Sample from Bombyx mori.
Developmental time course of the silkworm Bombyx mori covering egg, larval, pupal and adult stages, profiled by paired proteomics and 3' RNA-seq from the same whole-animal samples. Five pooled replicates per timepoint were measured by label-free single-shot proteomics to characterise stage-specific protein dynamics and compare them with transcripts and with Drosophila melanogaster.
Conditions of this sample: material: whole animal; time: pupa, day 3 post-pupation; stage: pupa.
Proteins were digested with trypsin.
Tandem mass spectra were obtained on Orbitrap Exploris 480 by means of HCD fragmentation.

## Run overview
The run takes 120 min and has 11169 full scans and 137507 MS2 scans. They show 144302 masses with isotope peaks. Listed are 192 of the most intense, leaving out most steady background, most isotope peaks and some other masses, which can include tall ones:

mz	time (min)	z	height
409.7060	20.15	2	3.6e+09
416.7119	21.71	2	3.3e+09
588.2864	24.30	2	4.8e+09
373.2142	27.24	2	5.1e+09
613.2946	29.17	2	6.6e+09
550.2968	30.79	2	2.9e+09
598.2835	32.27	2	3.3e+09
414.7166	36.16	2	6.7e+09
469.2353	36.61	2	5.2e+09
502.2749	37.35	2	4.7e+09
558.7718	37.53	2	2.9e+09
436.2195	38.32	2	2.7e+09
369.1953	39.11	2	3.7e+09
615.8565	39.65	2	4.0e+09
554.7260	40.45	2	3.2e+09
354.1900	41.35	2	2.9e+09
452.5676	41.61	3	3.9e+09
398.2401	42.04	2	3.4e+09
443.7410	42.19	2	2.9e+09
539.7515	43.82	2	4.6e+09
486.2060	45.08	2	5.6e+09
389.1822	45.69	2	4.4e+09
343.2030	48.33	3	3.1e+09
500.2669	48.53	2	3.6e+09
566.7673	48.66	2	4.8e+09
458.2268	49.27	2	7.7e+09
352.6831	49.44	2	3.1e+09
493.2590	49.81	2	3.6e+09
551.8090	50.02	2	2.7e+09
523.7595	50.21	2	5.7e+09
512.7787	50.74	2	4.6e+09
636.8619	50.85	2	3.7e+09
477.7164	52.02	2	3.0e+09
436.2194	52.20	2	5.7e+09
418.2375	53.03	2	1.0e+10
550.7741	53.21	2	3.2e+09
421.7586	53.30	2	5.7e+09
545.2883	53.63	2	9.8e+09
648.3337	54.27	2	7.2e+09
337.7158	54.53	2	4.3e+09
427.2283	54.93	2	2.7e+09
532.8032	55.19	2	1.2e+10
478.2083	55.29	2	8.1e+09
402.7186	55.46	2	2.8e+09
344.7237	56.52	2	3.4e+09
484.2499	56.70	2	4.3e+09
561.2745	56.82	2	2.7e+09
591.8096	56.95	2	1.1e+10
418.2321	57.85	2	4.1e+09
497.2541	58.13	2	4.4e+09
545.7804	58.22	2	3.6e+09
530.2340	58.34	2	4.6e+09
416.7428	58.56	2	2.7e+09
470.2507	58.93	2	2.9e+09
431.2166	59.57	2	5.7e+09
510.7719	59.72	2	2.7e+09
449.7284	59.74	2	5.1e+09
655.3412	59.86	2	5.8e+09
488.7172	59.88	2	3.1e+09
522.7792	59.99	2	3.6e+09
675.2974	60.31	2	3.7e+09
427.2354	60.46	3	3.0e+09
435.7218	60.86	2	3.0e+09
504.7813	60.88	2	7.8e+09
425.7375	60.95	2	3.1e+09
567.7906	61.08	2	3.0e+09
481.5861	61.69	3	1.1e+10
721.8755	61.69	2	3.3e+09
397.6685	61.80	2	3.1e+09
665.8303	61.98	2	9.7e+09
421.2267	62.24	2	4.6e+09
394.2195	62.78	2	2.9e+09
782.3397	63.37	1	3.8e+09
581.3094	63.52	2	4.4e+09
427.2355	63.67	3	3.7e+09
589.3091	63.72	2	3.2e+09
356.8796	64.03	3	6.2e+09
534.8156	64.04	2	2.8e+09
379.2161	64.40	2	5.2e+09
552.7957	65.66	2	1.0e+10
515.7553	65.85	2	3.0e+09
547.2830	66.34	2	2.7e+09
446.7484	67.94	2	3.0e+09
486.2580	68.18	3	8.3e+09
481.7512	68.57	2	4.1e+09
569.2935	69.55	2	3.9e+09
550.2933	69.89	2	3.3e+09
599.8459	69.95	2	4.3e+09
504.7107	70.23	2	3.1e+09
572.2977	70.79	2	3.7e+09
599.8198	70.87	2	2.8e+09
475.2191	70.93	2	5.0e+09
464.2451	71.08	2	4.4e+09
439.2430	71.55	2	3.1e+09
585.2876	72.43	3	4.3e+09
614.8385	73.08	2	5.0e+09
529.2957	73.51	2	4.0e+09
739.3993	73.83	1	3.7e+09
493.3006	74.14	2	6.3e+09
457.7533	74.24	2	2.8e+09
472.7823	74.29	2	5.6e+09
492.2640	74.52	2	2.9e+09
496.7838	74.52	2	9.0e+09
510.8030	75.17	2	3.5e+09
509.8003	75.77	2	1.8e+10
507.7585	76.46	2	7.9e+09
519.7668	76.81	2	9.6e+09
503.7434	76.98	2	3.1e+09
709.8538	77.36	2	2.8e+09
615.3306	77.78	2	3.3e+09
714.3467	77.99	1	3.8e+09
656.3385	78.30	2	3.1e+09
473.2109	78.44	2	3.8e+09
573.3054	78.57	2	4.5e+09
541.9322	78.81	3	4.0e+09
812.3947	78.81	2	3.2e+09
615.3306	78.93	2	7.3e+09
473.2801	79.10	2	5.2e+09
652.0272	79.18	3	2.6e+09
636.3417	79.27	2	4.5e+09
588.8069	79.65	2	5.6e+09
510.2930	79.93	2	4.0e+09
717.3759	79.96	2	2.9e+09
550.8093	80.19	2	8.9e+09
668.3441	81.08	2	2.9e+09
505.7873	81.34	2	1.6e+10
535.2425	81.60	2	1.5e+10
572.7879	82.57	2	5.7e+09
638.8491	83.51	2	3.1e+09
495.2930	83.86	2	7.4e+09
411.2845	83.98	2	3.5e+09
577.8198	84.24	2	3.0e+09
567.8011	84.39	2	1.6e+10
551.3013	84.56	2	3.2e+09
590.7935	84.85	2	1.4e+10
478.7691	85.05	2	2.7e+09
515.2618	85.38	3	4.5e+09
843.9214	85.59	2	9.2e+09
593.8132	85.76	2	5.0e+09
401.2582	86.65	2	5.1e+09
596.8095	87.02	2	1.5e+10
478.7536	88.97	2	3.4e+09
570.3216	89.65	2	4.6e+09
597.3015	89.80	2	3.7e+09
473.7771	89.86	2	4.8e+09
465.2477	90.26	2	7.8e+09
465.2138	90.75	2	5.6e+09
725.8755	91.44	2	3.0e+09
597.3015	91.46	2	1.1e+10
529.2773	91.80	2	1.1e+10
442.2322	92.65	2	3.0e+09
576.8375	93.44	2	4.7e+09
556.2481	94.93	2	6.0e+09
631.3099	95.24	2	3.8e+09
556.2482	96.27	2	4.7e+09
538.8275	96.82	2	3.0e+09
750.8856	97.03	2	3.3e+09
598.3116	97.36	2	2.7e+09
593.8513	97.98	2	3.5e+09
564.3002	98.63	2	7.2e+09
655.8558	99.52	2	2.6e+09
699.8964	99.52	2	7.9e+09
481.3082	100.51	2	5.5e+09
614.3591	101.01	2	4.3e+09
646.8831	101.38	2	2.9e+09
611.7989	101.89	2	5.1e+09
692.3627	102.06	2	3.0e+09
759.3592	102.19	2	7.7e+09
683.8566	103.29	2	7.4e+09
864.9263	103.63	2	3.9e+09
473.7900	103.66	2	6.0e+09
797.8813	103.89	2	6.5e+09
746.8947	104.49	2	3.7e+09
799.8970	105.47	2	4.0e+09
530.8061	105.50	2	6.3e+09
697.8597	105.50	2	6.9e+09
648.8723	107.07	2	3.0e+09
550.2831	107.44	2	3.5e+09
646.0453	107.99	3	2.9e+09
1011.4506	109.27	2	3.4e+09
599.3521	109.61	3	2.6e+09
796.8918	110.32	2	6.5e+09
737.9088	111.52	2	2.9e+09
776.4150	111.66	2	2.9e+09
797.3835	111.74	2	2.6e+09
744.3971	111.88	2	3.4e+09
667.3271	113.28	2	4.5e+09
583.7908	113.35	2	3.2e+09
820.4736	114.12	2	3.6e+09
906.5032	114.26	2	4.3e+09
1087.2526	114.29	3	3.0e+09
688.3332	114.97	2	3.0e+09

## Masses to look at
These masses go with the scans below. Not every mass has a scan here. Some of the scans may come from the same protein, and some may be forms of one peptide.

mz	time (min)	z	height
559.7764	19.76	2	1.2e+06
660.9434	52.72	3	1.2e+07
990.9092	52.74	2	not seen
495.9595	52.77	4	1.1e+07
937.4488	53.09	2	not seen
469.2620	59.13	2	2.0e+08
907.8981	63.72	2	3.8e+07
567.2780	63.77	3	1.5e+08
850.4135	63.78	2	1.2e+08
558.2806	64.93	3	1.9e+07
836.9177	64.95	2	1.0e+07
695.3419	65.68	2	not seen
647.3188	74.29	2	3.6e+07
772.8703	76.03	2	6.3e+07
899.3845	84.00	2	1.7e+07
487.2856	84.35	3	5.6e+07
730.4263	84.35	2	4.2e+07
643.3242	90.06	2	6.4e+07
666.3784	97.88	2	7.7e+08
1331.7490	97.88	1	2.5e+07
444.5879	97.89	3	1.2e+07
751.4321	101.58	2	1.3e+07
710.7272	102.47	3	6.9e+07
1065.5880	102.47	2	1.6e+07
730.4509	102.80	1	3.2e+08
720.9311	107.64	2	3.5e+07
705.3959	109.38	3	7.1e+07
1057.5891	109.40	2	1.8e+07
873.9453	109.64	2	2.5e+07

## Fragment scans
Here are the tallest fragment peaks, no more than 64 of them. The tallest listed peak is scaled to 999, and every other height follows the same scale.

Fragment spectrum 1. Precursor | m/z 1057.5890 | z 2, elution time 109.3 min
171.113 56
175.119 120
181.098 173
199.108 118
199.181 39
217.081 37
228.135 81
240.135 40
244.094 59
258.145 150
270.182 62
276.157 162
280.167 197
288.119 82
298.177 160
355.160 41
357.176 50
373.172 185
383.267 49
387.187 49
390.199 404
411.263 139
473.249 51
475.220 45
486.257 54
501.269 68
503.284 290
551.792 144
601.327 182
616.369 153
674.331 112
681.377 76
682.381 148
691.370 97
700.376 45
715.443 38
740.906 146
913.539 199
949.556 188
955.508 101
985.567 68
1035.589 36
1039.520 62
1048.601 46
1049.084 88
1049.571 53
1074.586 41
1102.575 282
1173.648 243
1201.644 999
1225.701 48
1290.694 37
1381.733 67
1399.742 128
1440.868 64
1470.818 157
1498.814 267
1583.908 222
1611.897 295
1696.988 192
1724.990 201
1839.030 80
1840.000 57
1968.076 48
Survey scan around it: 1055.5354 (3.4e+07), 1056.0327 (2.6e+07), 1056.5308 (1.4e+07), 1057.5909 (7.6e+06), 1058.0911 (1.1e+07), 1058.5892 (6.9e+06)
Fragment matches:
276.16,y2 +EK
390.20,y3 +N
503.28,y4 +I
616.37,y5 +I
715.44,y6 +V
913.54,y8 +PT
949.56,y17(2+)
217.08,b2 +TD
288.12,b3 +A
387.19,b4 +V
674.33,b6 +MR
955.51,b9 +PLA
1102.58,b10 +F
551.79,b10(2+)
1201.64,b11 +V
601.33,b11(2+)
1399.74,b13 +PT
700.38,b13(2+)
1498.81,b14 +V
1611.90,b15 +I
1724.99,b16 +I
1839.03,b17 +N
1968.08,b18 +E
258.15,y2-18
373.17,y3-17
486.26,y4-17
1381.73,b13-18
691.37,b13-18(2+)
740.91,b14-18(2+)
1074.59,a10
1173.65,a11
1470.82,a14
1583.91,a15
1696.99,a16
1049.08,p-17(2+)
171.11,internal-AV
181.10,internal-PT-18
199.11,internal-PT
228.14,internal-IN
244.09,internal-NE
280.17,internal-VPT-18
298.18,internal-VPT
357.18,internal-INE
411.26,internal-PTVI
Best match: TDAVMRPLAFVPTVIINEK
Confidence in the match: secure
Competing matches: n/a

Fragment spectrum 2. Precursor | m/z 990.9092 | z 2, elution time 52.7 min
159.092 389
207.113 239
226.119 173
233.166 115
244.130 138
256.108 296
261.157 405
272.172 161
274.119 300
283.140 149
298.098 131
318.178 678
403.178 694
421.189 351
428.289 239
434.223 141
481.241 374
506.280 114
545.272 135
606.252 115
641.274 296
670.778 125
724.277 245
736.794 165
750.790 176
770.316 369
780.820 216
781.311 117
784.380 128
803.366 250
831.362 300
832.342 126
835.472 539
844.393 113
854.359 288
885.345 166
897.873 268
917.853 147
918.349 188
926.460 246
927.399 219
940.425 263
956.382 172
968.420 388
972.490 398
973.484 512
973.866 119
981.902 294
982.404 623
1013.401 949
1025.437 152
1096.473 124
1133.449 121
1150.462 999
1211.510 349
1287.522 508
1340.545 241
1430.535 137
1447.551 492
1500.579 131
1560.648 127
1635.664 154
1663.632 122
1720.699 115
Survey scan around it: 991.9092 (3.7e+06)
Fragment matches:
261.16,y2 +NK
318.18,y3 +G
481.24,y4 +Y
641.27,y5 +C(+57.02)
770.32,y6 +E
885.35,y7 +D
956.38,y8 +A
1013.40,y9 +G
1150.46,y10 +H
1287.52,y11 +H
1447.55,y12 +C(+57.02)
724.28,y12(2+)
1560.65,y13 +I
780.82,y13(2+)
854.36,y14(2+) +F
897.87,y15(2+) +S
274.12,b2 +WS
421.19,b3 +F
831.36,b6 +IC(+57.02)H
968.42,b7 +H
1025.44,b8 +G
1096.47,b9 +A
1211.51,b10 +D
606.25,b10(2+)
1340.55,b11 +E
670.78,b11(2+)
1500.58,b12 +C(+57.02)
750.79,b12(2+)
1663.63,b13 +Y
917.85,b15(2+) +GN
244.13,y2-17
1430.54,y12-17
256.11,b2-18
403.18,b3-18
803.37,a6
940.43,a7
981.90,p-18(2+)
982.40,p-17(2+)
298.10,internal-C(+57.02)H
159.09,Imm-W
918.35,b15(2+)+i
Best match: WSFIC(+57.02)HHGADEC(+57.02)YGNK
Confidence in the match: secure
Competing matches: n/a

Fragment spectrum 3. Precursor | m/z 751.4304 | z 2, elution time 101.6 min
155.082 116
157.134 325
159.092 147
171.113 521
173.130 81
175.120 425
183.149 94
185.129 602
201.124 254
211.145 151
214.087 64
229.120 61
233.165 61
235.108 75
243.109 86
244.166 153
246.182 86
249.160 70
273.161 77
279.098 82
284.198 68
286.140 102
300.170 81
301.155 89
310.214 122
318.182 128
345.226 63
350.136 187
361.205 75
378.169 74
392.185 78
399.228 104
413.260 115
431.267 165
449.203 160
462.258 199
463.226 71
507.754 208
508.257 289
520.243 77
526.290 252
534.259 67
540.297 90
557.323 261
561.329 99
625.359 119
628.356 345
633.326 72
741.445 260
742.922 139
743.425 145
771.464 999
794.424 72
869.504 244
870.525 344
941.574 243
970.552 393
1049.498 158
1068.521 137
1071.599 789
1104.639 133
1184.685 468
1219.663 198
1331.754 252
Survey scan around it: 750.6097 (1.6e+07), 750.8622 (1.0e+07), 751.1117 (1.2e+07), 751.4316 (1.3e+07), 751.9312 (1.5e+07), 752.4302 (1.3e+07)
Fragment matches:
175.12,y1 +R
557.32,y4 +PVW
628.36,y5 +A
741.45,y6 +L
869.50,y7 +Q
970.55,y8 +T
1071.60,y9 +T
1184.69,y10 +I
1331.75,y11 +F
171.11,b1 +(+42.01)-K
318.18,b2 +F
431.27,b3 +I
540.30,y4-17
300.17,b2-18
301.16,b2-17
413.26,b3-18
742.92,p-17(2+)
157.13,internal-LA-28
185.13,internal-LA
159.09,Imm-W
743.43,p-17(2+)+i
Best match: (+42.01)-KFITTQLAPVWR
Confidence in the match: probable
Competing matches: n/a

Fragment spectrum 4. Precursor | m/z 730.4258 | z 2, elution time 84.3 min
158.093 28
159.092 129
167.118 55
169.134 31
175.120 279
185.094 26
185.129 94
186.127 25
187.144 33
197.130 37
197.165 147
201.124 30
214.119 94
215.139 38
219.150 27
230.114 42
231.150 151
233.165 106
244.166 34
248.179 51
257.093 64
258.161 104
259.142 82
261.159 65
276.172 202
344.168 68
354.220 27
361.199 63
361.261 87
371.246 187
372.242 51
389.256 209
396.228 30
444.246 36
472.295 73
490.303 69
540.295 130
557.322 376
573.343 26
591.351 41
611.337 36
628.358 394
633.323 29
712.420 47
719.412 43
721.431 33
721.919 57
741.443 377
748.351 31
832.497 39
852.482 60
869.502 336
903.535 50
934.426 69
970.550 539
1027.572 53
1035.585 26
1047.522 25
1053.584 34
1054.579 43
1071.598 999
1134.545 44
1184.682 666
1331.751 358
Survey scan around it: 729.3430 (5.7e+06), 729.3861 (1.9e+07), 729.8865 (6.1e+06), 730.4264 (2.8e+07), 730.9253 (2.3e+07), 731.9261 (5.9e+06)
Compared with scan 3, this peptide measures about 42.01 Da lighter. Shared peaks include scan 3's y4, y5, y6, y7, y8, y9, y10 and y11. Moved by the same mass: scan 3's b2 to 276.17, b3 to 389.26.
Fragment matches:
175.12,y1 +R
361.20,y2 +W
557.32,y4 +PV
628.36,y5 +A
741.44,y6 +L
869.50,y7 +Q
970.55,y8 +T
1071.60,y9 +T
1184.68,y10 +I
1331.75,y11 +F
276.17,b2 +KF
389.26,b3 +I
490.30,b4 +T
591.35,b5 +T
719.41,b6 +Q
832.50,b7 +L
903.54,b8 +A
158.09,y1-17
540.30,y4-17
611.34,y5-17
852.48,y7-17
1053.58,y9-18
1054.58,y9-17
258.16,b2-18
259.14,b2-17
371.25,b3-18
472.30,b4-18
573.34,b5-18
248.18,a2
361.26,a3
721.92,p-17(2+)
169.13,internal-PV-28
185.13,internal-LA
187.14,internal-IT-28
197.13,internal-PV
215.14,internal-IT
230.11,internal-TQ
233.17,internal-FI-28
261.16,internal-FI
444.25,internal-ITTQ
159.09,Imm-W
Best match: KFITTQLAPVWR
Confidence in the match: secure
Competing matches: n/a

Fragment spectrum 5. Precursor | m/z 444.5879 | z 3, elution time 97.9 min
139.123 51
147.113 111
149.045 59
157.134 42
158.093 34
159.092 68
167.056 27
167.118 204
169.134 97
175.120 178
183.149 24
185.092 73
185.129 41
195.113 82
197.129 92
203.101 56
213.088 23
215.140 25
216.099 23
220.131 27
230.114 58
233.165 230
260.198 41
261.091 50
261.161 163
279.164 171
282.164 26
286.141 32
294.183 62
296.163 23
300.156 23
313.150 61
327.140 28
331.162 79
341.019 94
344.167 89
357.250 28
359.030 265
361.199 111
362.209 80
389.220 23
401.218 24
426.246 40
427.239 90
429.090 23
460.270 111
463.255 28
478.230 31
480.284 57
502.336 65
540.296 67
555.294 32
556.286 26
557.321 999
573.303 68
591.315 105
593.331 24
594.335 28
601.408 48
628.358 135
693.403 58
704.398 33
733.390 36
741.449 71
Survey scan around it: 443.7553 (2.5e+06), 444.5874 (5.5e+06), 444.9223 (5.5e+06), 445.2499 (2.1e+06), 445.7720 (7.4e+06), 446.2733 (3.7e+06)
Relative to scan 4, this peptide measures about 128.10 Da lighter. Recurring here: that scan's y1, y2, y4, y5 and y6. Moved by the same mass: that scan's b3 to 261.16 (b2 here), b4 to 362.21 (b3 here), b5 to 463.26 (b4 here), b6 to 591.32 (b5 here), b7 to 704.40 (b6 here).
Fragment matches:
175.12,y1 +R
361.20,y2 +W
460.27,y3 +V
557.32,y4 +P
279.16,y4(2+)
628.36,y5 +A
741.45,y6 +L
261.16,b2 +FI
362.21,b3 +T
463.26,b4 +T
591.32,b5 +Q
704.40,b6 +L
158.09,y1-17
540.30,y4-17
573.30,b5-18
233.17,a2
157.13,internal-LA-28
169.13,internal-PV-28
185.09,internal-TT-18
185.13,internal-LA
197.13,internal-PV
203.10,internal-TT
215.14,internal-IT
230.11,internal-TQ
313.15,internal-TTQ-18
331.16,internal-TTQ
159.09,Imm-W
Best match: FITTQLAPVWR
Confidence in the match: secure
Competing matches: n/a

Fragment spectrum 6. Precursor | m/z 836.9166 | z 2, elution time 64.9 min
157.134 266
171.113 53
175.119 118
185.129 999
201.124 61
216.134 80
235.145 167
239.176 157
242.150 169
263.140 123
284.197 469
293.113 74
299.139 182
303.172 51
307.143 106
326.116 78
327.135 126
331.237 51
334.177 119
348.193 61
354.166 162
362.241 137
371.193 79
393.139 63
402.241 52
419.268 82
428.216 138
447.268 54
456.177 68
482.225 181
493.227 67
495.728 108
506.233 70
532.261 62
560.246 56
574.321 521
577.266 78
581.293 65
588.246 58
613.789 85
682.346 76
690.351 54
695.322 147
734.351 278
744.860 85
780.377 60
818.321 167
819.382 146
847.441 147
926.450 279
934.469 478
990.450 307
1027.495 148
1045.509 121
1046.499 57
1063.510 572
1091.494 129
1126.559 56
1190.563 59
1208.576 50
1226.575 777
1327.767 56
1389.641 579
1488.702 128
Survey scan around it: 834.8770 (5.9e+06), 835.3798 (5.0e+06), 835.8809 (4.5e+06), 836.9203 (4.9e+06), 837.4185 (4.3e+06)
Fragment matches:
362.24,y3 +SKK
574.32,y5 +PD
734.35,y6 +C(+57.02)
847.44,y7 +L
934.47,y8 +S
1063.51,y9 +E
532.26,y9(2+)
1226.58,y10 +Y
613.79,y10(2+)
1389.64,y11 +Y
695.32,y11(2+)
1488.70,y12 +V
744.86,y12(2+)
780.38,y13(2+) +A
185.13,b2 +IA
284.20,b3 +V
1045.51,y9-18
1208.58,y10-18
157.13,a2
171.11,internal-AV
201.12,internal-SL
216.13,internal-SK
235.15,internal-VY-28
263.14,internal-VY
293.11,internal-YE
299.14,internal-YY-28
327.14,internal-YY
334.18,internal-AVY
428.22,internal-PDSK
456.18,internal-YYE
493.23,internal-YESL
Best match: IAVYYESLC(+57.02)PDSKK
Confidence in the match: secure
Competing matches: n/a

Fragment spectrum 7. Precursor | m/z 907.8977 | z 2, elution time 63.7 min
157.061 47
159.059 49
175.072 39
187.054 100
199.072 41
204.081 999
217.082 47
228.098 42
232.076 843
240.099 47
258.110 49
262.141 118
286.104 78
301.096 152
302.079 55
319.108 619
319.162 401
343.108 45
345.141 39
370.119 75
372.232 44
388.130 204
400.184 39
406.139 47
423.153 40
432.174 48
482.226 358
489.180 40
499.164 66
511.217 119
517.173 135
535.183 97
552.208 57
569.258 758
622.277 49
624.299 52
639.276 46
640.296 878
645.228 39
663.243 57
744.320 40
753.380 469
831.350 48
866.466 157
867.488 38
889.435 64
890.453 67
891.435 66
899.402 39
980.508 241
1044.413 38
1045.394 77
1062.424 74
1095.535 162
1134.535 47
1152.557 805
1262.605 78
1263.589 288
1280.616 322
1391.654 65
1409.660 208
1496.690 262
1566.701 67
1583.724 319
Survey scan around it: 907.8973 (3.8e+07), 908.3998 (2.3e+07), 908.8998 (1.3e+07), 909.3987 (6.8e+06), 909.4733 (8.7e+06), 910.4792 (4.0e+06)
Fragment matches:
262.14,y2 +DK
319.16,y3 +G
482.23,y4 +Y
569.26,y5 +S
640.30,y6 +A
753.38,y7 +L
866.47,y8 +L
980.51,y9 +N
1095.54,y10 +D
1152.56,y11 +G
1280.62,y12 +Q
1409.66,y13 +E
1496.69,y14 +S
1583.72,y15 +S
232.08,b2 +C(+57.02)A
319.11,b3 +S
406.14,b4 +S
535.18,b5 +E
663.24,b6 +Q
1062.42,b10
1262.61,y12-18
1263.59,y12-17
1391.65,y13-18
1566.70,y15-17
301.10,b3-18
388.13,b4-18
517.17,b5-18
645.23,b6-18
1044.41,b10-18
1045.39,b10-17
204.08,a2
157.06,internal-SS-18
175.07,internal-SS
199.07,internal-SE-18
217.08,internal-SE
240.10,internal-EQ-18
258.11,internal-EQ
345.14,internal-SEQ
400.18,internal-GDNL
423.15,internal-SYGD
432.17,internal-SSEQ
Best match: C(+57.02)ASSEQGDNLLASYGDK
Confidence in the match: secure
Competing matches: n/a

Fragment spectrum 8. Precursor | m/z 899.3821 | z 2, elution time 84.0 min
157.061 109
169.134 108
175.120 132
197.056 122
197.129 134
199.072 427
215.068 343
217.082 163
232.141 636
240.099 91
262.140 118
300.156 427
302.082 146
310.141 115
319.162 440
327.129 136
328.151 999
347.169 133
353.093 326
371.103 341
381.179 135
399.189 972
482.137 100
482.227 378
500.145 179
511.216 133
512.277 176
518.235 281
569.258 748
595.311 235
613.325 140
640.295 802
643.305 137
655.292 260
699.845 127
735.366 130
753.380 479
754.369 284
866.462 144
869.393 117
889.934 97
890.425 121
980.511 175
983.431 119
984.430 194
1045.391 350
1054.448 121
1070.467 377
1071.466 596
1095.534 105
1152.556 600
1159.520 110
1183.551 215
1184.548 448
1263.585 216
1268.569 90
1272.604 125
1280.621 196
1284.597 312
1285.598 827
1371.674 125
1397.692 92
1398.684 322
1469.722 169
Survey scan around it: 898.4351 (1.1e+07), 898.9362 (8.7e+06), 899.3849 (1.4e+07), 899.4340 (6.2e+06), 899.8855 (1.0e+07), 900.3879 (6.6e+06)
Compared with scan 7, this peptide measures about 17.03 Da lighter. Recurring here: scan 7's y5, y6, y7, y8, y9, y10, y11 and y12. Moved by the same mass: that scan's b3 to 302.08, b10 to 1045.39.
Fragment matches:
262.14,y2 +DK
319.16,y3 +G
482.23,y4 +Y
569.26,y5 +S
640.30,y6 +A
753.38,y7 +L
866.46,y8 +L
980.51,y9 +N
1095.53,y10 +D
1152.56,y11 +G
1280.62,y12 +Q
302.08,b3 +C(+39.99)AS
1045.39,b10
735.37,y7-18
1263.59,y12-17
371.10,b4-18
500.15,b5-18
Best match: C(+39.99)ASSEQGDNLLASYGDK
Confidence in the match: favoured
Competing matches: n/a

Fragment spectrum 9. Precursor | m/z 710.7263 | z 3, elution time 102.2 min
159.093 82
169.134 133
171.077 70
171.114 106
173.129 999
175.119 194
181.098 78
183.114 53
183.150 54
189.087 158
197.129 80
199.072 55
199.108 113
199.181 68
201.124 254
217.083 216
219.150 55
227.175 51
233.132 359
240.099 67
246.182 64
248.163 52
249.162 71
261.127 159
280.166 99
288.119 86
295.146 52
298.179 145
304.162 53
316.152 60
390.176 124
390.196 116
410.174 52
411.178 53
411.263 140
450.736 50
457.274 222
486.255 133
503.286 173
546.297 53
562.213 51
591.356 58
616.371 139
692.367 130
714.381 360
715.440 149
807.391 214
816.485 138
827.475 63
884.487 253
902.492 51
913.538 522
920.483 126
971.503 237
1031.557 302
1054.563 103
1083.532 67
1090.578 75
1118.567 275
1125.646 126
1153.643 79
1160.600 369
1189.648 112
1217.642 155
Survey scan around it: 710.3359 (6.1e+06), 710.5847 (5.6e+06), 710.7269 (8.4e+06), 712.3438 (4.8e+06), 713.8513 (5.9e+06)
Relative to scan 1, this peptide measures about 15.99 Da heavier. Recurring here: that scan's b2, b3, y3, y4, y5, y6 and y8. Shifted by that mass: scan 1's b9 to 971.50, b10 to 1118.57, b11 to 1217.64.
Fragment matches:
390.20,y3 +NEK
503.29,y4 +I
616.37,y5 +I
715.44,y6 +V
816.49,y7 +T
913.54,y8 +P
457.27,y8(2+)
217.08,b2 +TD
288.12,b3 +A
450.74,b8(2+)
971.50,b9 +A
486.26,b9(2+)
1118.57,b10 +F
1217.64,b11 +V
199.07,b2-18
1153.64,b11-64
189.09,a2
1090.58,a10
1189.65,a11
280.17,internal-VPT-18
298.18,internal-VPT
411.26,internal-PTVI
Best match: TDAVM(+15.99)RPLAFVPTVIINEK
Confidence in the match: secure
Competing matches: n/a

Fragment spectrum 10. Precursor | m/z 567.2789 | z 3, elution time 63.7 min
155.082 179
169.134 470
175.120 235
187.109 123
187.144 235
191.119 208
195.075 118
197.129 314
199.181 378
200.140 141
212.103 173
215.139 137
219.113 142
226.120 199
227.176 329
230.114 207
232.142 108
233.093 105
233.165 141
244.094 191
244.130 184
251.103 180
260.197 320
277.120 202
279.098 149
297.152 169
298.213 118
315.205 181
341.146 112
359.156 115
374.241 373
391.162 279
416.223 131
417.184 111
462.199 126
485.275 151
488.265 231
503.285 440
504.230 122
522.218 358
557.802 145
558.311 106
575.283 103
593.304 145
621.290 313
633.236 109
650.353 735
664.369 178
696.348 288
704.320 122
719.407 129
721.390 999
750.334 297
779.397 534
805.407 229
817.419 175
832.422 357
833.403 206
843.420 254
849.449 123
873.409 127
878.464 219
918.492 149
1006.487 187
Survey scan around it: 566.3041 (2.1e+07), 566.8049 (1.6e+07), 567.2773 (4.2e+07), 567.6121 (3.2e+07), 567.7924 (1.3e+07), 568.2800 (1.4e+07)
Fragment matches:
260.20,y2 +LK
374.24,y3 +N
503.29,y4 +E
650.35,y5 +F
721.39,y6 +A
849.45,y7 +Q
279.10,b2 +YD
522.22,b4 +KD
621.29,b5 +V
750.33,b6 +E
485.28,y4-18
832.42,y7-17
416.22,y7-18(2+)
417.18,b7-18(2+)
251.10,a2
359.16,internal-DKD
391.16,internal-FEN
462.20,internal-AFEN
Best match: YDKDVETQAFENLK
Confidence in the match: secure
Competing matches: n/a

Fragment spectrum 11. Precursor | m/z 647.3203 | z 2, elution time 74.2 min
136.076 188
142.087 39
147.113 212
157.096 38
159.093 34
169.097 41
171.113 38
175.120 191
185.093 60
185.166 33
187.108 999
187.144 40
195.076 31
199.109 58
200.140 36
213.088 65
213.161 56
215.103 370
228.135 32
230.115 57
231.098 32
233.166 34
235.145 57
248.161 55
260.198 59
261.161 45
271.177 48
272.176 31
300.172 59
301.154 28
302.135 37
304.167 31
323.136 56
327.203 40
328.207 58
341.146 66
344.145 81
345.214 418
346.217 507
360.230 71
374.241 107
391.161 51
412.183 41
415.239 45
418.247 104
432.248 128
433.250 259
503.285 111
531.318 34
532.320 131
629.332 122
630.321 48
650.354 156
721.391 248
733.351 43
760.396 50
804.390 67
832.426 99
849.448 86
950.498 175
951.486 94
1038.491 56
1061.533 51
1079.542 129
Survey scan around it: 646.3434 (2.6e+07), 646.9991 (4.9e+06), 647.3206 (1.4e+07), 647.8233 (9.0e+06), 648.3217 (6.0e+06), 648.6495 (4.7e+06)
Relative to scan 10, this peptide measures about 406.19 Da lighter. The peaks in common include that scan's y2, y3, y4, y5, y6 and y7. Shifted by that mass: scan 10's b5 to 215.10 (b2 here), b6 to 344.15 (b3 here).
Fragment matches:
147.11,y1 +K
260.20,y2 +L
374.24,y3 +N
503.29,y4 +E
650.35,y5 +F
721.39,y6 +A
849.45,y7 +Q
950.50,y8 +T
1079.54,y9 +E
215.10,b2 +DV
344.15,b3 +E
832.43,y7-17
1061.53,y9-18
187.11,a2
200.14,internal-NL-28
213.09,internal-ET-18
228.14,internal-NL
230.12,internal-TQ
231.10,internal-ET
301.15,internal-TQA
391.16,internal-FEN
Best match: DVETQAFENLK
Confidence in the match: secure
Competing matches: n/a

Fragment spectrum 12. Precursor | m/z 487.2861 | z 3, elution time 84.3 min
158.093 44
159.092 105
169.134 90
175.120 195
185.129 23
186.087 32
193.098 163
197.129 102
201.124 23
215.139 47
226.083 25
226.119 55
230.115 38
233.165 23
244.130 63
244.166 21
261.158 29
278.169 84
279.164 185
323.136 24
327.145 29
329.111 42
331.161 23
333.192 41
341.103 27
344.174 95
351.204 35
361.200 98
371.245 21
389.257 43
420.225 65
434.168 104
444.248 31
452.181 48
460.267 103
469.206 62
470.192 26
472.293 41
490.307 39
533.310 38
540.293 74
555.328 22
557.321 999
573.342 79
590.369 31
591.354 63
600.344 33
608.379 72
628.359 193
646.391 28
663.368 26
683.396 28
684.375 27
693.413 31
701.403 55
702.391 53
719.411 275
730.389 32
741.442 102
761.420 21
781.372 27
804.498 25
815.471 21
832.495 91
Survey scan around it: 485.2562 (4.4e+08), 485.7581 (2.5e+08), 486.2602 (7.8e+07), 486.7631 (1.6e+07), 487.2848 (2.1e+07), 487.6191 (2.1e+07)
The same neutral mass as scan 4, at another charge and at about the same time. Shared peaks include that scan's b5, b6, b7, y1, y2, y4, y5 and y6.
Fragment matches:
175.12,y1 +R
361.20,y2 +W
460.27,y3 +V
557.32,y4 +P
279.16,y4(2+)
628.36,y5 +A
741.44,y6 +L
389.26,b3 +KFI
490.31,b4 +T
591.35,b5 +T
719.41,b6 +Q
832.50,b7 +L
158.09,y1-17
344.17,y2-17
540.29,y4-17
371.25,b3-18
472.29,b4-18
573.34,b5-18
701.40,b6-18
702.39,b6-17
351.20,b6-18(2+)
815.47,b7-17
804.50,a7
169.13,internal-PV-28
185.13,internal-LA
197.13,internal-PV
215.14,internal-IT
230.12,internal-TQ
233.17,internal-FI-28
261.16,internal-FI
331.16,internal-TTQ
444.25,internal-ITTQ
159.09,Imm-W
Best match: KFITTQLAPVWR
Confidence in the match: secure
Competing matches: n/a

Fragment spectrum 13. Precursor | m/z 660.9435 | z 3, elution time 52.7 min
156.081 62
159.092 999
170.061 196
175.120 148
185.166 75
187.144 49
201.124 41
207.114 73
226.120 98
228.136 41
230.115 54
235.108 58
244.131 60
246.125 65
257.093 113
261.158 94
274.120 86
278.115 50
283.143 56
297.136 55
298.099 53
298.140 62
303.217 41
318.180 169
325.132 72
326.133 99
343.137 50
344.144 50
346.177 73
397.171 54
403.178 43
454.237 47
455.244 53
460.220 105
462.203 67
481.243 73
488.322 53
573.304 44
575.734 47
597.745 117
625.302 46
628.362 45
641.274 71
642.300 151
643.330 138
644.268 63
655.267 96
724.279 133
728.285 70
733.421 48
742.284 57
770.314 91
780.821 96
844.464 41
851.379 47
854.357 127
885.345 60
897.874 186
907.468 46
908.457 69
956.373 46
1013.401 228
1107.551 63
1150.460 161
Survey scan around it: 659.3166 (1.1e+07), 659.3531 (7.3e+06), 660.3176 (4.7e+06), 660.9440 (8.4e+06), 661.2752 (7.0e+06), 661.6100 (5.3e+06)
Same neutral mass as scan 2, at another charge and at about the same time. Shared peaks include scan 2's y7, y8, y9, y10, y12(2+), y13(2+), y14(2+) and y15(2+).
Fragment matches:
261.16,y2 +NK
318.18,y3 +G
481.24,y4 +Y
641.27,y5 +C(+57.02)
770.31,y6 +E
885.35,y7 +D
956.37,y8 +A
1013.40,y9 +G
1150.46,y10 +H
575.73,y10(2+)
644.27,y11(2+) +H
724.28,y12(2+) +C(+57.02)
780.82,y13(2+) +I
854.36,y14(2+) +F
897.87,y15(2+) +S
274.12,b2 +WS
244.13,y2-17
403.18,b3-18
246.13,a2
655.27,p-17(3+)
207.11,internal-SF-28
235.11,internal-SF
298.10,internal-C(+57.02)H
159.09,Imm-W
Best match: WSFIC(+57.02)HHGADEC(+57.02)YGNK
Confidence in the match: secure
Competing matches: n/a

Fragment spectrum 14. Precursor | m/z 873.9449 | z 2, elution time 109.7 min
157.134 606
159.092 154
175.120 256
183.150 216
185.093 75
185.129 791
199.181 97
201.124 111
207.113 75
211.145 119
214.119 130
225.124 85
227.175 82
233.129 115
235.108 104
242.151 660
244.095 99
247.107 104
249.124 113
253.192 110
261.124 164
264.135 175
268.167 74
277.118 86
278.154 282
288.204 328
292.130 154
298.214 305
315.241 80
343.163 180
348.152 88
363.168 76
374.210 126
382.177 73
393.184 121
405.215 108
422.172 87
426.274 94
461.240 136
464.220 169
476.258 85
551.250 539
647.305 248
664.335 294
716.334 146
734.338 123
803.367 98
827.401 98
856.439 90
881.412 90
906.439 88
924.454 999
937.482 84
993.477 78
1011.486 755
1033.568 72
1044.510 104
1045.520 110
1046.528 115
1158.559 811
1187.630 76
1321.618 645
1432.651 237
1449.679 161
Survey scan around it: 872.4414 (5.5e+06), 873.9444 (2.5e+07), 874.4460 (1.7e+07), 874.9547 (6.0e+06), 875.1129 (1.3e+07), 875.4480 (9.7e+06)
Fragment matches:
278.15,y2 +MK
393.18,y3 +D
464.22,y4 +A
551.25,y5 +S
664.34,y6 +L
827.40,y7 +Y
924.45,y8 +P
1011.49,y9 +S
1158.56,y10 +F
1321.62,y11 +Y
1449.68,y12 +Q
185.13,b2 +AL
298.21,b3 +I
426.27,b4 +Q
647.31,y6-17
906.44,y8-18
993.48,y9-18
1432.65,y12-17
716.33,y12-18(2+)
157.13,a2
185.09,internal-SP
199.18,internal-LI-28
201.12,internal-LS
207.11,internal-FS-28
227.18,internal-LI
233.13,internal-PY-28
235.11,internal-FS
242.15,internal-IQ
261.12,internal-PY
264.14,internal-QY-28
292.13,internal-QY
374.21,internal-PYL
405.22,internal-IQY
461.24,internal-SPYL
Best match: ALIQYFSPYLSADMK
Confidence in the match: secure
Competing matches: n/a

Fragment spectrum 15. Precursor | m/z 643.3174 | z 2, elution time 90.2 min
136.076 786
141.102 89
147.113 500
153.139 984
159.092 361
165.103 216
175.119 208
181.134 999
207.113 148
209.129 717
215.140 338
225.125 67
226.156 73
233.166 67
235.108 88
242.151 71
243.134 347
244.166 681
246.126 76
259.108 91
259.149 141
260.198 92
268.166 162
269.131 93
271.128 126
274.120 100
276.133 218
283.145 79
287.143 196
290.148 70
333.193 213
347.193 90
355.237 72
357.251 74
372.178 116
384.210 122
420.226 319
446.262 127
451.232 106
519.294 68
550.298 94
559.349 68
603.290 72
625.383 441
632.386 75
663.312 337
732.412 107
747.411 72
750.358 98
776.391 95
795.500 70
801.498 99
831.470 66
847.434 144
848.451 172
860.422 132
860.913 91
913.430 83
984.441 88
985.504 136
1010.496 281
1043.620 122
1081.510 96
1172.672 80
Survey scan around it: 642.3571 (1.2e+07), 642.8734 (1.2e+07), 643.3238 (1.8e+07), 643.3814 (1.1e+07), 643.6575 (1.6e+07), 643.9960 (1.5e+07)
Fragment matches:
175.12,y1 +R
290.15,y2 +D
663.31,y5 +PFE
776.39,y6 +I
847.43,y7 +A
1010.50,y8 +Y
276.13,b2 +FQ
259.11,b2-17
136.08,Imm-Y
Best match: FQYAIPFEDR
Confidence in the match: secure
Competing matches: n/a
Apparently also in the isolation window: IEELQLIVAEK (2+), giving y1 147.11, b2 243.13, y3 347.19, b3 372.18, y4 446.26, y5 559.35

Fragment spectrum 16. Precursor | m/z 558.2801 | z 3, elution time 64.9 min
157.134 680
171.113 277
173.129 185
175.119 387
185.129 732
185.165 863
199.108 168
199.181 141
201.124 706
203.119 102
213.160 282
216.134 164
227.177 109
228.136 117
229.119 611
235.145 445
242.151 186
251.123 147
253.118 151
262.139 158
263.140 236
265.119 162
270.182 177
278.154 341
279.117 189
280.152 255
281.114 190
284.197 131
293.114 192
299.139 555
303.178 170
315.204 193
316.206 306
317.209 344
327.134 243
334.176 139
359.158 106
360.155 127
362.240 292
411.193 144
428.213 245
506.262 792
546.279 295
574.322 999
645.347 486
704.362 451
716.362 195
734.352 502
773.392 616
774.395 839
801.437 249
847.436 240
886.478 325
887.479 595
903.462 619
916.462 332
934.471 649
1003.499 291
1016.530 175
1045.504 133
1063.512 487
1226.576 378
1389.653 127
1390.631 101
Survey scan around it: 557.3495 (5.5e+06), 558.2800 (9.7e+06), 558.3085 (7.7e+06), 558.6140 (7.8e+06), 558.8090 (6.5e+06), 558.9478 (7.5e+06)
Same neutral mass as scan 6, in a different charge state and at about the same time. Shared peaks include scan 6's b3, y3, y5, y6, y7, y8, y9 and y10.
Fragment matches:
362.24,y3 +SKK
574.32,y5 +PD
734.35,y6 +C(+57.02)
847.44,y7 +L
934.47,y8 +S
1063.51,y9 +E
1226.58,y10 +Y
185.13,b2 +IA
284.20,b3 +V
916.46,y8-18
1045.50,y9-18
157.13,a2
334.18,internal-AVY
428.21,internal-PDSK
Best match: IAVYYESLC(+57.02)PDSKK
Confidence in the match: secure
Competing matches: n/a

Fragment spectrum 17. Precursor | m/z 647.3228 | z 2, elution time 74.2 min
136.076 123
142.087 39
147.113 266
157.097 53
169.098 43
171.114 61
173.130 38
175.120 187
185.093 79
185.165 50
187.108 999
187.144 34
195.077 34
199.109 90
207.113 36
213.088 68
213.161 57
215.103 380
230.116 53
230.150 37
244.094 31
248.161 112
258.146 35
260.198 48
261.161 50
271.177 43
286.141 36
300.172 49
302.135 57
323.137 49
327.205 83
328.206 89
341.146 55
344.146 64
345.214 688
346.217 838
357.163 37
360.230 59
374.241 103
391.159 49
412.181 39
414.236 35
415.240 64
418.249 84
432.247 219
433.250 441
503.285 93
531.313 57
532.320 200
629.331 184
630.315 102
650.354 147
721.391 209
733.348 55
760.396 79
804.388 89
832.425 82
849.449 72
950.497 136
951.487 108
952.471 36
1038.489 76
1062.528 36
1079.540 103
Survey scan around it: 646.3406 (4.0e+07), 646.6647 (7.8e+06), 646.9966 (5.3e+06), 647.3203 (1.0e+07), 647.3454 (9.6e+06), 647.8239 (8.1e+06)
Same precursor as scan 11 and at about the same time. The peaks in common include scan 11's y2, y3, y4, y5, y6, y7, y8 and y9.
Fragment matches:
147.11,y1 +K
260.20,y2 +L
374.24,y3 +N
503.29,y4 +E
650.35,y5 +F
721.39,y6 +A
849.45,y7 +Q
950.50,y8 +T
1079.54,y9 +E
215.10,b2 +DV
344.15,b3 +E
832.43,y7-17
187.11,a2
Best match: DVETQAFENLK
Confidence in the match: secure
Competing matches: n/a

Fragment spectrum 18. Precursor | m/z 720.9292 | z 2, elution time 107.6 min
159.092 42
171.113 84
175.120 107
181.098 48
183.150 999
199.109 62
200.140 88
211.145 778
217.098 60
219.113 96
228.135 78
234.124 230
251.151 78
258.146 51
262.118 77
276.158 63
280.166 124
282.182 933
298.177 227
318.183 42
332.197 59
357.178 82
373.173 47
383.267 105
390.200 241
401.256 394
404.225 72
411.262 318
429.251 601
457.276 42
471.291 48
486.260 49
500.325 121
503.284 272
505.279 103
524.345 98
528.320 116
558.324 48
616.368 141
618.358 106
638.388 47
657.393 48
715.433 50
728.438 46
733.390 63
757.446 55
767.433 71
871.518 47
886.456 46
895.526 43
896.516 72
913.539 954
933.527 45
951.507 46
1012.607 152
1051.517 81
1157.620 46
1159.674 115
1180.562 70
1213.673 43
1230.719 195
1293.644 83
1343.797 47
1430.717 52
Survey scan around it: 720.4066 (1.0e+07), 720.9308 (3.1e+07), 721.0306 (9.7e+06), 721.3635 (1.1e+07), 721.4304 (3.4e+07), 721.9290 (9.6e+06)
Against scan 1, the neutral mass is about 673.32 Da lighter. Shared peaks include scan 1's y2, y3, y4, y5, y6 and y8. Shifted by that mass: that scan's b9 to 282.18 (b3 here), b10 to 429.25 (b4 here), b11 to 528.32 (b5 here).
Fragment matches:
276.16,y2 +EK
390.20,y3 +N
503.28,y4 +I
616.37,y5 +I
715.43,y6 +V
913.54,y8 +PT
457.28,y8(2+)
1012.61,y9 +V
1159.67,y10 +F
1230.72,y11 +A
1343.80,y12 +L
211.15,b2 +PL
282.18,b3 +A
429.25,b4 +F
528.32,b5 +V
258.15,y2-18
373.17,y3-17
486.26,y4-17
895.53,y8-18
896.52,y8-17
183.15,a2
401.26,a4
500.33,a5
171.11,internal-PT-28
181.10,internal-PT-18
199.11,internal-PT
200.14,internal-IN-28
219.11,internal-AF
228.14,internal-IN
280.17,internal-VPT-18
298.18,internal-VPT
318.18,internal-AFV
332.20,internal-LAF
357.18,internal-INE
411.26,internal-PTVI
524.35,internal-PTVII
638.39,internal-PTVIIN
Best match: PLAFVPTVIINEK
Confidence in the match: secure
Competing matches: n/a

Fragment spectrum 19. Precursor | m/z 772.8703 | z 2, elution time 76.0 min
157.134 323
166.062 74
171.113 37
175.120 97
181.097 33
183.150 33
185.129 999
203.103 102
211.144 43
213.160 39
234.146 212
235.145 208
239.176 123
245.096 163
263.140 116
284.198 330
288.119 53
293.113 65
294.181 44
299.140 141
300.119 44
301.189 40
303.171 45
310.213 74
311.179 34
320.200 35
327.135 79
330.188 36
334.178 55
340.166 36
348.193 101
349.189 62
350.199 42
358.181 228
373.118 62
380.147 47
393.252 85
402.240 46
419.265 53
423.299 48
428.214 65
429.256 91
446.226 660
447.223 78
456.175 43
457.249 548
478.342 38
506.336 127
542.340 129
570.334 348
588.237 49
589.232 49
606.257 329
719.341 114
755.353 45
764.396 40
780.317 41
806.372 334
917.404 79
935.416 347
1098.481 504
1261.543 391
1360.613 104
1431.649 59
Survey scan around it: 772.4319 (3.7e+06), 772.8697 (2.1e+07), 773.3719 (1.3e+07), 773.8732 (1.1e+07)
Against scan 16, the neutral mass is about 128.09 Da lighter. Recurring here: scan 16's b2 and b3. Moved by the same mass: that scan's y3 to 234.15 (y2 here), y5 to 446.23 (y4 here), y6 to 606.26 (y5 here), y7 to 719.34 (y6 here), y8 to 806.37 (y7 here).
Fragment matches:
234.15,y2 +SK
446.23,y4 +PD
606.26,y5 +C(+57.02)
719.34,y6 +L
806.37,y7 +S
935.42,y8 +E
1098.48,y9 +Y
1261.54,y10 +Y
1360.61,y11 +V
1431.65,y12 +A
185.13,b2 +IA
284.20,b3 +V
428.21,y4-18
589.23,y5-17
917.40,y8-18
429.26,b4-18
157.13,a2
171.11,internal-AV
235.15,internal-VY-28
263.14,internal-VY
293.11,internal-YE
299.14,internal-YY-28
300.12,internal-PDS
327.14,internal-YY
334.18,internal-AVY
373.12,internal-C(+57.02)PD
380.15,internal-YES
456.18,internal-YYE
Best match: IAVYYESLC(+57.02)PDSK
Confidence in the match: secure
Competing matches: n/a

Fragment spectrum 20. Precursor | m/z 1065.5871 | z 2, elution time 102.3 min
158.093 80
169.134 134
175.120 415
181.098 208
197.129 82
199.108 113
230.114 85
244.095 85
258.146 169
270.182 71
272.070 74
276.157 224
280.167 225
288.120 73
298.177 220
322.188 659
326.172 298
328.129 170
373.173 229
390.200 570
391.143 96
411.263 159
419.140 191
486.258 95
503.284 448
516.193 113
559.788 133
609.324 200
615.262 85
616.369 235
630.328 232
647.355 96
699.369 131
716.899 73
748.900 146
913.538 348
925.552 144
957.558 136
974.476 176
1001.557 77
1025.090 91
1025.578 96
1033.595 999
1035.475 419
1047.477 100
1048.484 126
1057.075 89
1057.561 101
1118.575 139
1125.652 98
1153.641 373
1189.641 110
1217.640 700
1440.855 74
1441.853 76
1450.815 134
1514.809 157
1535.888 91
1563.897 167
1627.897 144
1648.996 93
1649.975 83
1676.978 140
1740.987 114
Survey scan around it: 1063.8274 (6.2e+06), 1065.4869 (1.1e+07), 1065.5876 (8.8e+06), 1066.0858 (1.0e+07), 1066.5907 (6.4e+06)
Same neutral mass as scan 9, in a different charge state and at about the same time. Shared peaks include that scan's b3, b9(2+), b10, b11, y3, y4, y5 and y8.
Fragment matches:
276.16,y2 +EK
390.20,y3 +N
503.28,y4 +I
616.37,y5 +I
913.54,y8 +PTV
1440.86,y13
957.56,y17(2+)
288.12,b3 +TDA
486.26,b9(2+)
1118.58,b10 +F
559.79,b10(2+)
1217.64,b11 +V
609.32,b11(2+)
1514.81,b14 +PTV
1627.90,b15 +I
1740.99,b16 +I
258.15,y2-18
373.17,y3-17
925.55,y17-64(2+)
1153.64,b11-64
699.37,b13-18(2+)
1450.82,b14-64
748.90,b14-18(2+)
1563.90,b15-64
1676.98,b16-64
1189.64,a11
1033.60,p-64(2+)
1057.08,p-17(2+)
280.17,internal-VPT-18
298.18,internal-VPT
411.26,internal-PTVI
1441.85,y13+i
Best match: TDAVM(+15.99)RPLAFVPTVIINEK
Confidence in the match: secure
Competing matches: n/a

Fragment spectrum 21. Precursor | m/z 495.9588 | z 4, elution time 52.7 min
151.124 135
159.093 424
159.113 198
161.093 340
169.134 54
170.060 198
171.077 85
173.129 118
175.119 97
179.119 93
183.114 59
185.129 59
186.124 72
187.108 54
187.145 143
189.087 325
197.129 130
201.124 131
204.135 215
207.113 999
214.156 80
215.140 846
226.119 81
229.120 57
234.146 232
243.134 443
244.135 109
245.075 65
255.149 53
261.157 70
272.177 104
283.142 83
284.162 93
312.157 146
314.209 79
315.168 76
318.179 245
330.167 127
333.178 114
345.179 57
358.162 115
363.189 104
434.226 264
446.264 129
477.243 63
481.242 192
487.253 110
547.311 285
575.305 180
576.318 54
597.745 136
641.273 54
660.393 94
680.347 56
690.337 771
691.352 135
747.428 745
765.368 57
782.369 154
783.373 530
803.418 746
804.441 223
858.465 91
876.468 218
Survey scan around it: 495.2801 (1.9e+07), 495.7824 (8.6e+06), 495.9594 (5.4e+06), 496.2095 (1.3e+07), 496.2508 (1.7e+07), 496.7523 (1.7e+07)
The same neutral mass as scan 2, in a different charge state and at about the same time. The peaks in common include that scan's y2, y3, y4 and y5.
Fragment matches:
261.16,y2 +NK
318.18,y3 +G
481.24,y4 +Y
641.27,y5 +C(+57.02)
159.09,Imm-W
Best match: WSFIC(+57.02)HHGADEC(+57.02)YGNK
Confidence in the match: probable
Competing matches: n/a
Apparently also in the isolation window: LESIIAESK (2+), giving y2 234.15, b2 243.13, b3 330.17, y3 363.19, y4 434.23, y5 547.31, y6 660.39, y7 747.43, y8 876.47

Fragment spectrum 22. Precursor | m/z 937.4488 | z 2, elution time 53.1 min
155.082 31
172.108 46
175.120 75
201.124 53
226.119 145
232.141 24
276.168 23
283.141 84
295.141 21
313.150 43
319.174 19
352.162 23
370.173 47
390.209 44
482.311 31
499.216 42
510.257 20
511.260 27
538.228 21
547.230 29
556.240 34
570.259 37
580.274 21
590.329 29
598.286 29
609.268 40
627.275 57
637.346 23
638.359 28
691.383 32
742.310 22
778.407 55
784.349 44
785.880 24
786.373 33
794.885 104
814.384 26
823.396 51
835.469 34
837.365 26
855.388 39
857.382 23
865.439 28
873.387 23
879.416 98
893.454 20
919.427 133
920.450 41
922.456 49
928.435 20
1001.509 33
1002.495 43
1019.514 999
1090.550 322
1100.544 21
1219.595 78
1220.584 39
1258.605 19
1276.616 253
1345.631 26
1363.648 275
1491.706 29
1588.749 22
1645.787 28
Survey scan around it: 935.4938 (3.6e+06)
Fragment matches:
175.12,y1 +R
276.17,y2 +T
390.21,y3 +N
590.33,y5 +SL
691.38,y6 +T
778.41,y7 +S
865.44,y8 +S
922.46,y9 +G
1019.51,y10 +P
510.26,y10(2+)
1090.55,y11 +A
1219.60,y12 +E
1276.62,y13 +G
1363.65,y14 +S
1491.71,y15 +Q
1588.75,y16 +P
794.89,y16(2+)
1645.79,y17 +G
823.40,y17(2+)
598.29,b6
784.35,b8 +GE
855.39,b9 +A
1001.51,y10-18
1002.50,y10-17
1258.61,y13-18
1345.63,y14-18
785.88,y16-18(2+)
786.37,y16-17(2+)
814.38,y17-18(2+)
580.27,b6-18
837.37,b9-18
201.12,a2
928.44,p-18(2+)
155.08,internal-GP
226.12,internal-PQ
283.14,internal-GPQ
295.14,internal-PQS-18
313.15,internal-PQS
370.17,internal-GPQS
499.22,internal-PQSGE
Best match: DIGPQSGEAPGSSTSLNTR
Confidence in the match: secure
Competing matches: n/a

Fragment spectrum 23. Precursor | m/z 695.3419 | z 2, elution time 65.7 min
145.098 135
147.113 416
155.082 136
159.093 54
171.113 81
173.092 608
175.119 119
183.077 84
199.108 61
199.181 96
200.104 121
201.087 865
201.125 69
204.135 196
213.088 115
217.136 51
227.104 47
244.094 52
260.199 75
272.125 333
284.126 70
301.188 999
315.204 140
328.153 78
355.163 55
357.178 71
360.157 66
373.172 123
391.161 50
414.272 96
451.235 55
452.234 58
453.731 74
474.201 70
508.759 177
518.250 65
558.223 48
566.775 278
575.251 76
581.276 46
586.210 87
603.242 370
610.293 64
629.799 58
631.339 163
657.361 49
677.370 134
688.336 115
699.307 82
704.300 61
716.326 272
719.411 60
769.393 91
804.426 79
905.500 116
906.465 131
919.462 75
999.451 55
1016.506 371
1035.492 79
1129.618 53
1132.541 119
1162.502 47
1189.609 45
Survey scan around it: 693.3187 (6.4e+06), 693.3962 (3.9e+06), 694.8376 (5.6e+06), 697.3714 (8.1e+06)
Fragment matches:
147.11,y1 +K
204.14,y2 +G
301.19,y3 +P
414.27,y4 +I
657.36,y6 +NE
804.43,y7 +F
919.46,y8 +D
1016.51,y9 +P
508.76,y9(2+)
201.09,b2 +AE
272.13,b3 +A
373.17,b4 +T
183.08,b2-18
355.16,b4-18
173.09,a2
155.08,internal-PG
171.11,internal-TP-28
199.11,internal-TP
213.09,internal-PD
244.09,internal-NE
357.18,internal-NEI
360.16,internal-PDF
391.16,internal-FNE
474.20,internal-PDFN
603.24,internal-PDFNE
716.33,internal-PDFNEI
Best match: AEATPDFNEIPGK at M+1
Confidence in the match: secure
Competing matches: n/a

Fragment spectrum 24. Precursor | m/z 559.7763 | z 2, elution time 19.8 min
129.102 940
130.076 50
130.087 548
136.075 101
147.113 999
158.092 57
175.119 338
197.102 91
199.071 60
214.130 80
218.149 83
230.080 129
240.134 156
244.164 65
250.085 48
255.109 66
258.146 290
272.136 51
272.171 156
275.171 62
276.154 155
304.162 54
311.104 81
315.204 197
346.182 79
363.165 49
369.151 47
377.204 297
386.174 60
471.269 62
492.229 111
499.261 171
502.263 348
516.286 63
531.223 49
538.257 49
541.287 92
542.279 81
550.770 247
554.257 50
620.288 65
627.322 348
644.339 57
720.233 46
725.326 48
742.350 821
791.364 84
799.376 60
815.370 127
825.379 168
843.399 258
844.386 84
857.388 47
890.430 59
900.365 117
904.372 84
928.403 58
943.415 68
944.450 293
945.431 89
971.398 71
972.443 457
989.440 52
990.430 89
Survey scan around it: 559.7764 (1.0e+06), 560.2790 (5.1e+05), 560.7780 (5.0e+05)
Fragment matches:
147.11,y1 +K
276.15,y2 +E
377.20,y3 +T
492.23,y4 +D
620.29,y5 +Q
502.26,y8(2+) +RNL
272.14,b2 +DR
386.17,b3 +N
499.26,b4 +L
627.32,b5 +Q
742.35,b6 +D
843.40,b7 +T
972.44,b8 +E
129.10,y1-18
130.09,y1-17
258.15,y2-18
255.11,b2-17
369.15,b3-17
725.33,b6-17
363.17,b6-17(2+)
825.38,b7-18
471.27,a4
944.45,a8
550.77,p-18(2+)
Best match: DRNLQDTEK
Confidence in the match: secure
Competing matches: n/a

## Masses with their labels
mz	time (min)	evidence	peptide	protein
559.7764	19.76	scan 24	DRNLQDTEK	Lysosomal thiol reductase IP30 (A0A8R2G8H0)
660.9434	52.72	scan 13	WSFIC(+57.02)HHGADEC(+57.02)YGNK	Lysosomal thiol reductase IP30 (A0A8R2G8H0)
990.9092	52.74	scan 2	WSFIC(+57.02)HHGADEC(+57.02)YGNK	Lysosomal thiol reductase IP30 (A0A8R2G8H0)
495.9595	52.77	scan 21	WSFIC(+57.02)HHGADEC(+57.02)YGNK	Lysosomal thiol reductase IP30 (A0A8R2G8H0)
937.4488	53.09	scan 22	DIGPQSGEAPGSSTSLNTR	G protein pathway suppressor 1 (Q2F5R2)
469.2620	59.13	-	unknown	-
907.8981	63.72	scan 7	C(+57.02)ASSEQGDNLLASYGDK	Lysosomal thiol reductase IP30 (A0A8R2G8H0)
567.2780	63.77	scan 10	YDKDVETQAFENLK	Lysosomal thiol reductase IP30 (A0A8R2G8H0)
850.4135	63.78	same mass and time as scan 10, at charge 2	YDKDVETQAFENLK	Lysosomal thiol reductase IP30 (A0A8R2G8H0)
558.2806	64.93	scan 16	IAVYYESLC(+57.02)PDSKK	Lysosomal thiol reductase IP30 (A0A8R2G8H0)
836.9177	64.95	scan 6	IAVYYESLC(+57.02)PDSKK	Lysosomal thiol reductase IP30 (A0A8R2G8H0)
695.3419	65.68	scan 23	AEATPDFNEIPGK at M+1	G protein pathway suppressor 1 (Q2F5R2)
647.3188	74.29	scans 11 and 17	DVETQAFENLK	Lysosomal thiol reductase IP30 (A0A8R2G8H0)
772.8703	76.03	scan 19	IAVYYESLC(+57.02)PDSK	Lysosomal thiol reductase IP30 (A0A8R2G8H0)
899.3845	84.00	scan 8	C(+39.99)ASSEQGDNLLASYGDK (uncertain)	Lysosomal thiol reductase IP30 (A0A8R2G8H0), if the peptide is right
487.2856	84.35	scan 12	KFITTQLAPVWR	Lysosomal thiol reductase IP30 (A0A8R2G8H0)
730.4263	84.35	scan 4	KFITTQLAPVWR	Lysosomal thiol reductase IP30 (A0A8R2G8H0)
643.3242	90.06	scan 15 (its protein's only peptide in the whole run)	FQYAIPFEDR	Calpain catalytic domain-containing protein (A0A8R2AJX8) (rests on one peptide)
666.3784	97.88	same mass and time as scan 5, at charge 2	FITTQLAPVWR	Lysosomal thiol reductase IP30 (A0A8R2G8H0)
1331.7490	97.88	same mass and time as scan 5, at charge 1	FITTQLAPVWR	Lysosomal thiol reductase IP30 (A0A8R2G8H0)
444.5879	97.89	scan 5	FITTQLAPVWR	Lysosomal thiol reductase IP30 (A0A8R2G8H0)
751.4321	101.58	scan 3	(+42.01)-KFITTQLAPVWR	Lysosomal thiol reductase IP30 (A0A8R2G8H0)
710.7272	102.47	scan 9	TDAVM(+15.99)RPLAFVPTVIINEK	Lysosomal thiol reductase IP30 (A0A8R2G8H0)
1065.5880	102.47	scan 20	TDAVM(+15.99)RPLAFVPTVIINEK	Lysosomal thiol reductase IP30 (A0A8R2G8H0)
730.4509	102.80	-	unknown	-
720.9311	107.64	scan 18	PLAFVPTVIINEK	Lysosomal thiol reductase IP30 (A0A8R2G8H0)
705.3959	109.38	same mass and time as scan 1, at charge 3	TDAVMRPLAFVPTVIINEK	Lysosomal thiol reductase IP30 (A0A8R2G8H0)
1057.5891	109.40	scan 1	TDAVMRPLAFVPTVIINEK	Lysosomal thiol reductase IP30 (A0A8R2G8H0)
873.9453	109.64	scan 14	ALIQYFSPYLSADMK	G protein pathway suppressor 1 (Q2F5R2)

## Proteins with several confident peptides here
- Scans 1, 2, 3, 4, 5, 6, 7, 9, 10, 11, 12, 13, 16, 17, 18, 19, 20, 21 and 24: 11 peptides of Lysosomal thiol reductase IP30 (692888, A0A8R2G8H0). These scans cover residues 45-69, 94-109, 117-125 and 180-229 of its 244 residues. Scan 8 may belong here too.
- Scans 14, 22 and 23: 3 peptides of G protein pathway suppressor 1 (693104, Q2F5R2). These scans cover residues 210-222, 356-370 and 455-473 of its 480 residues.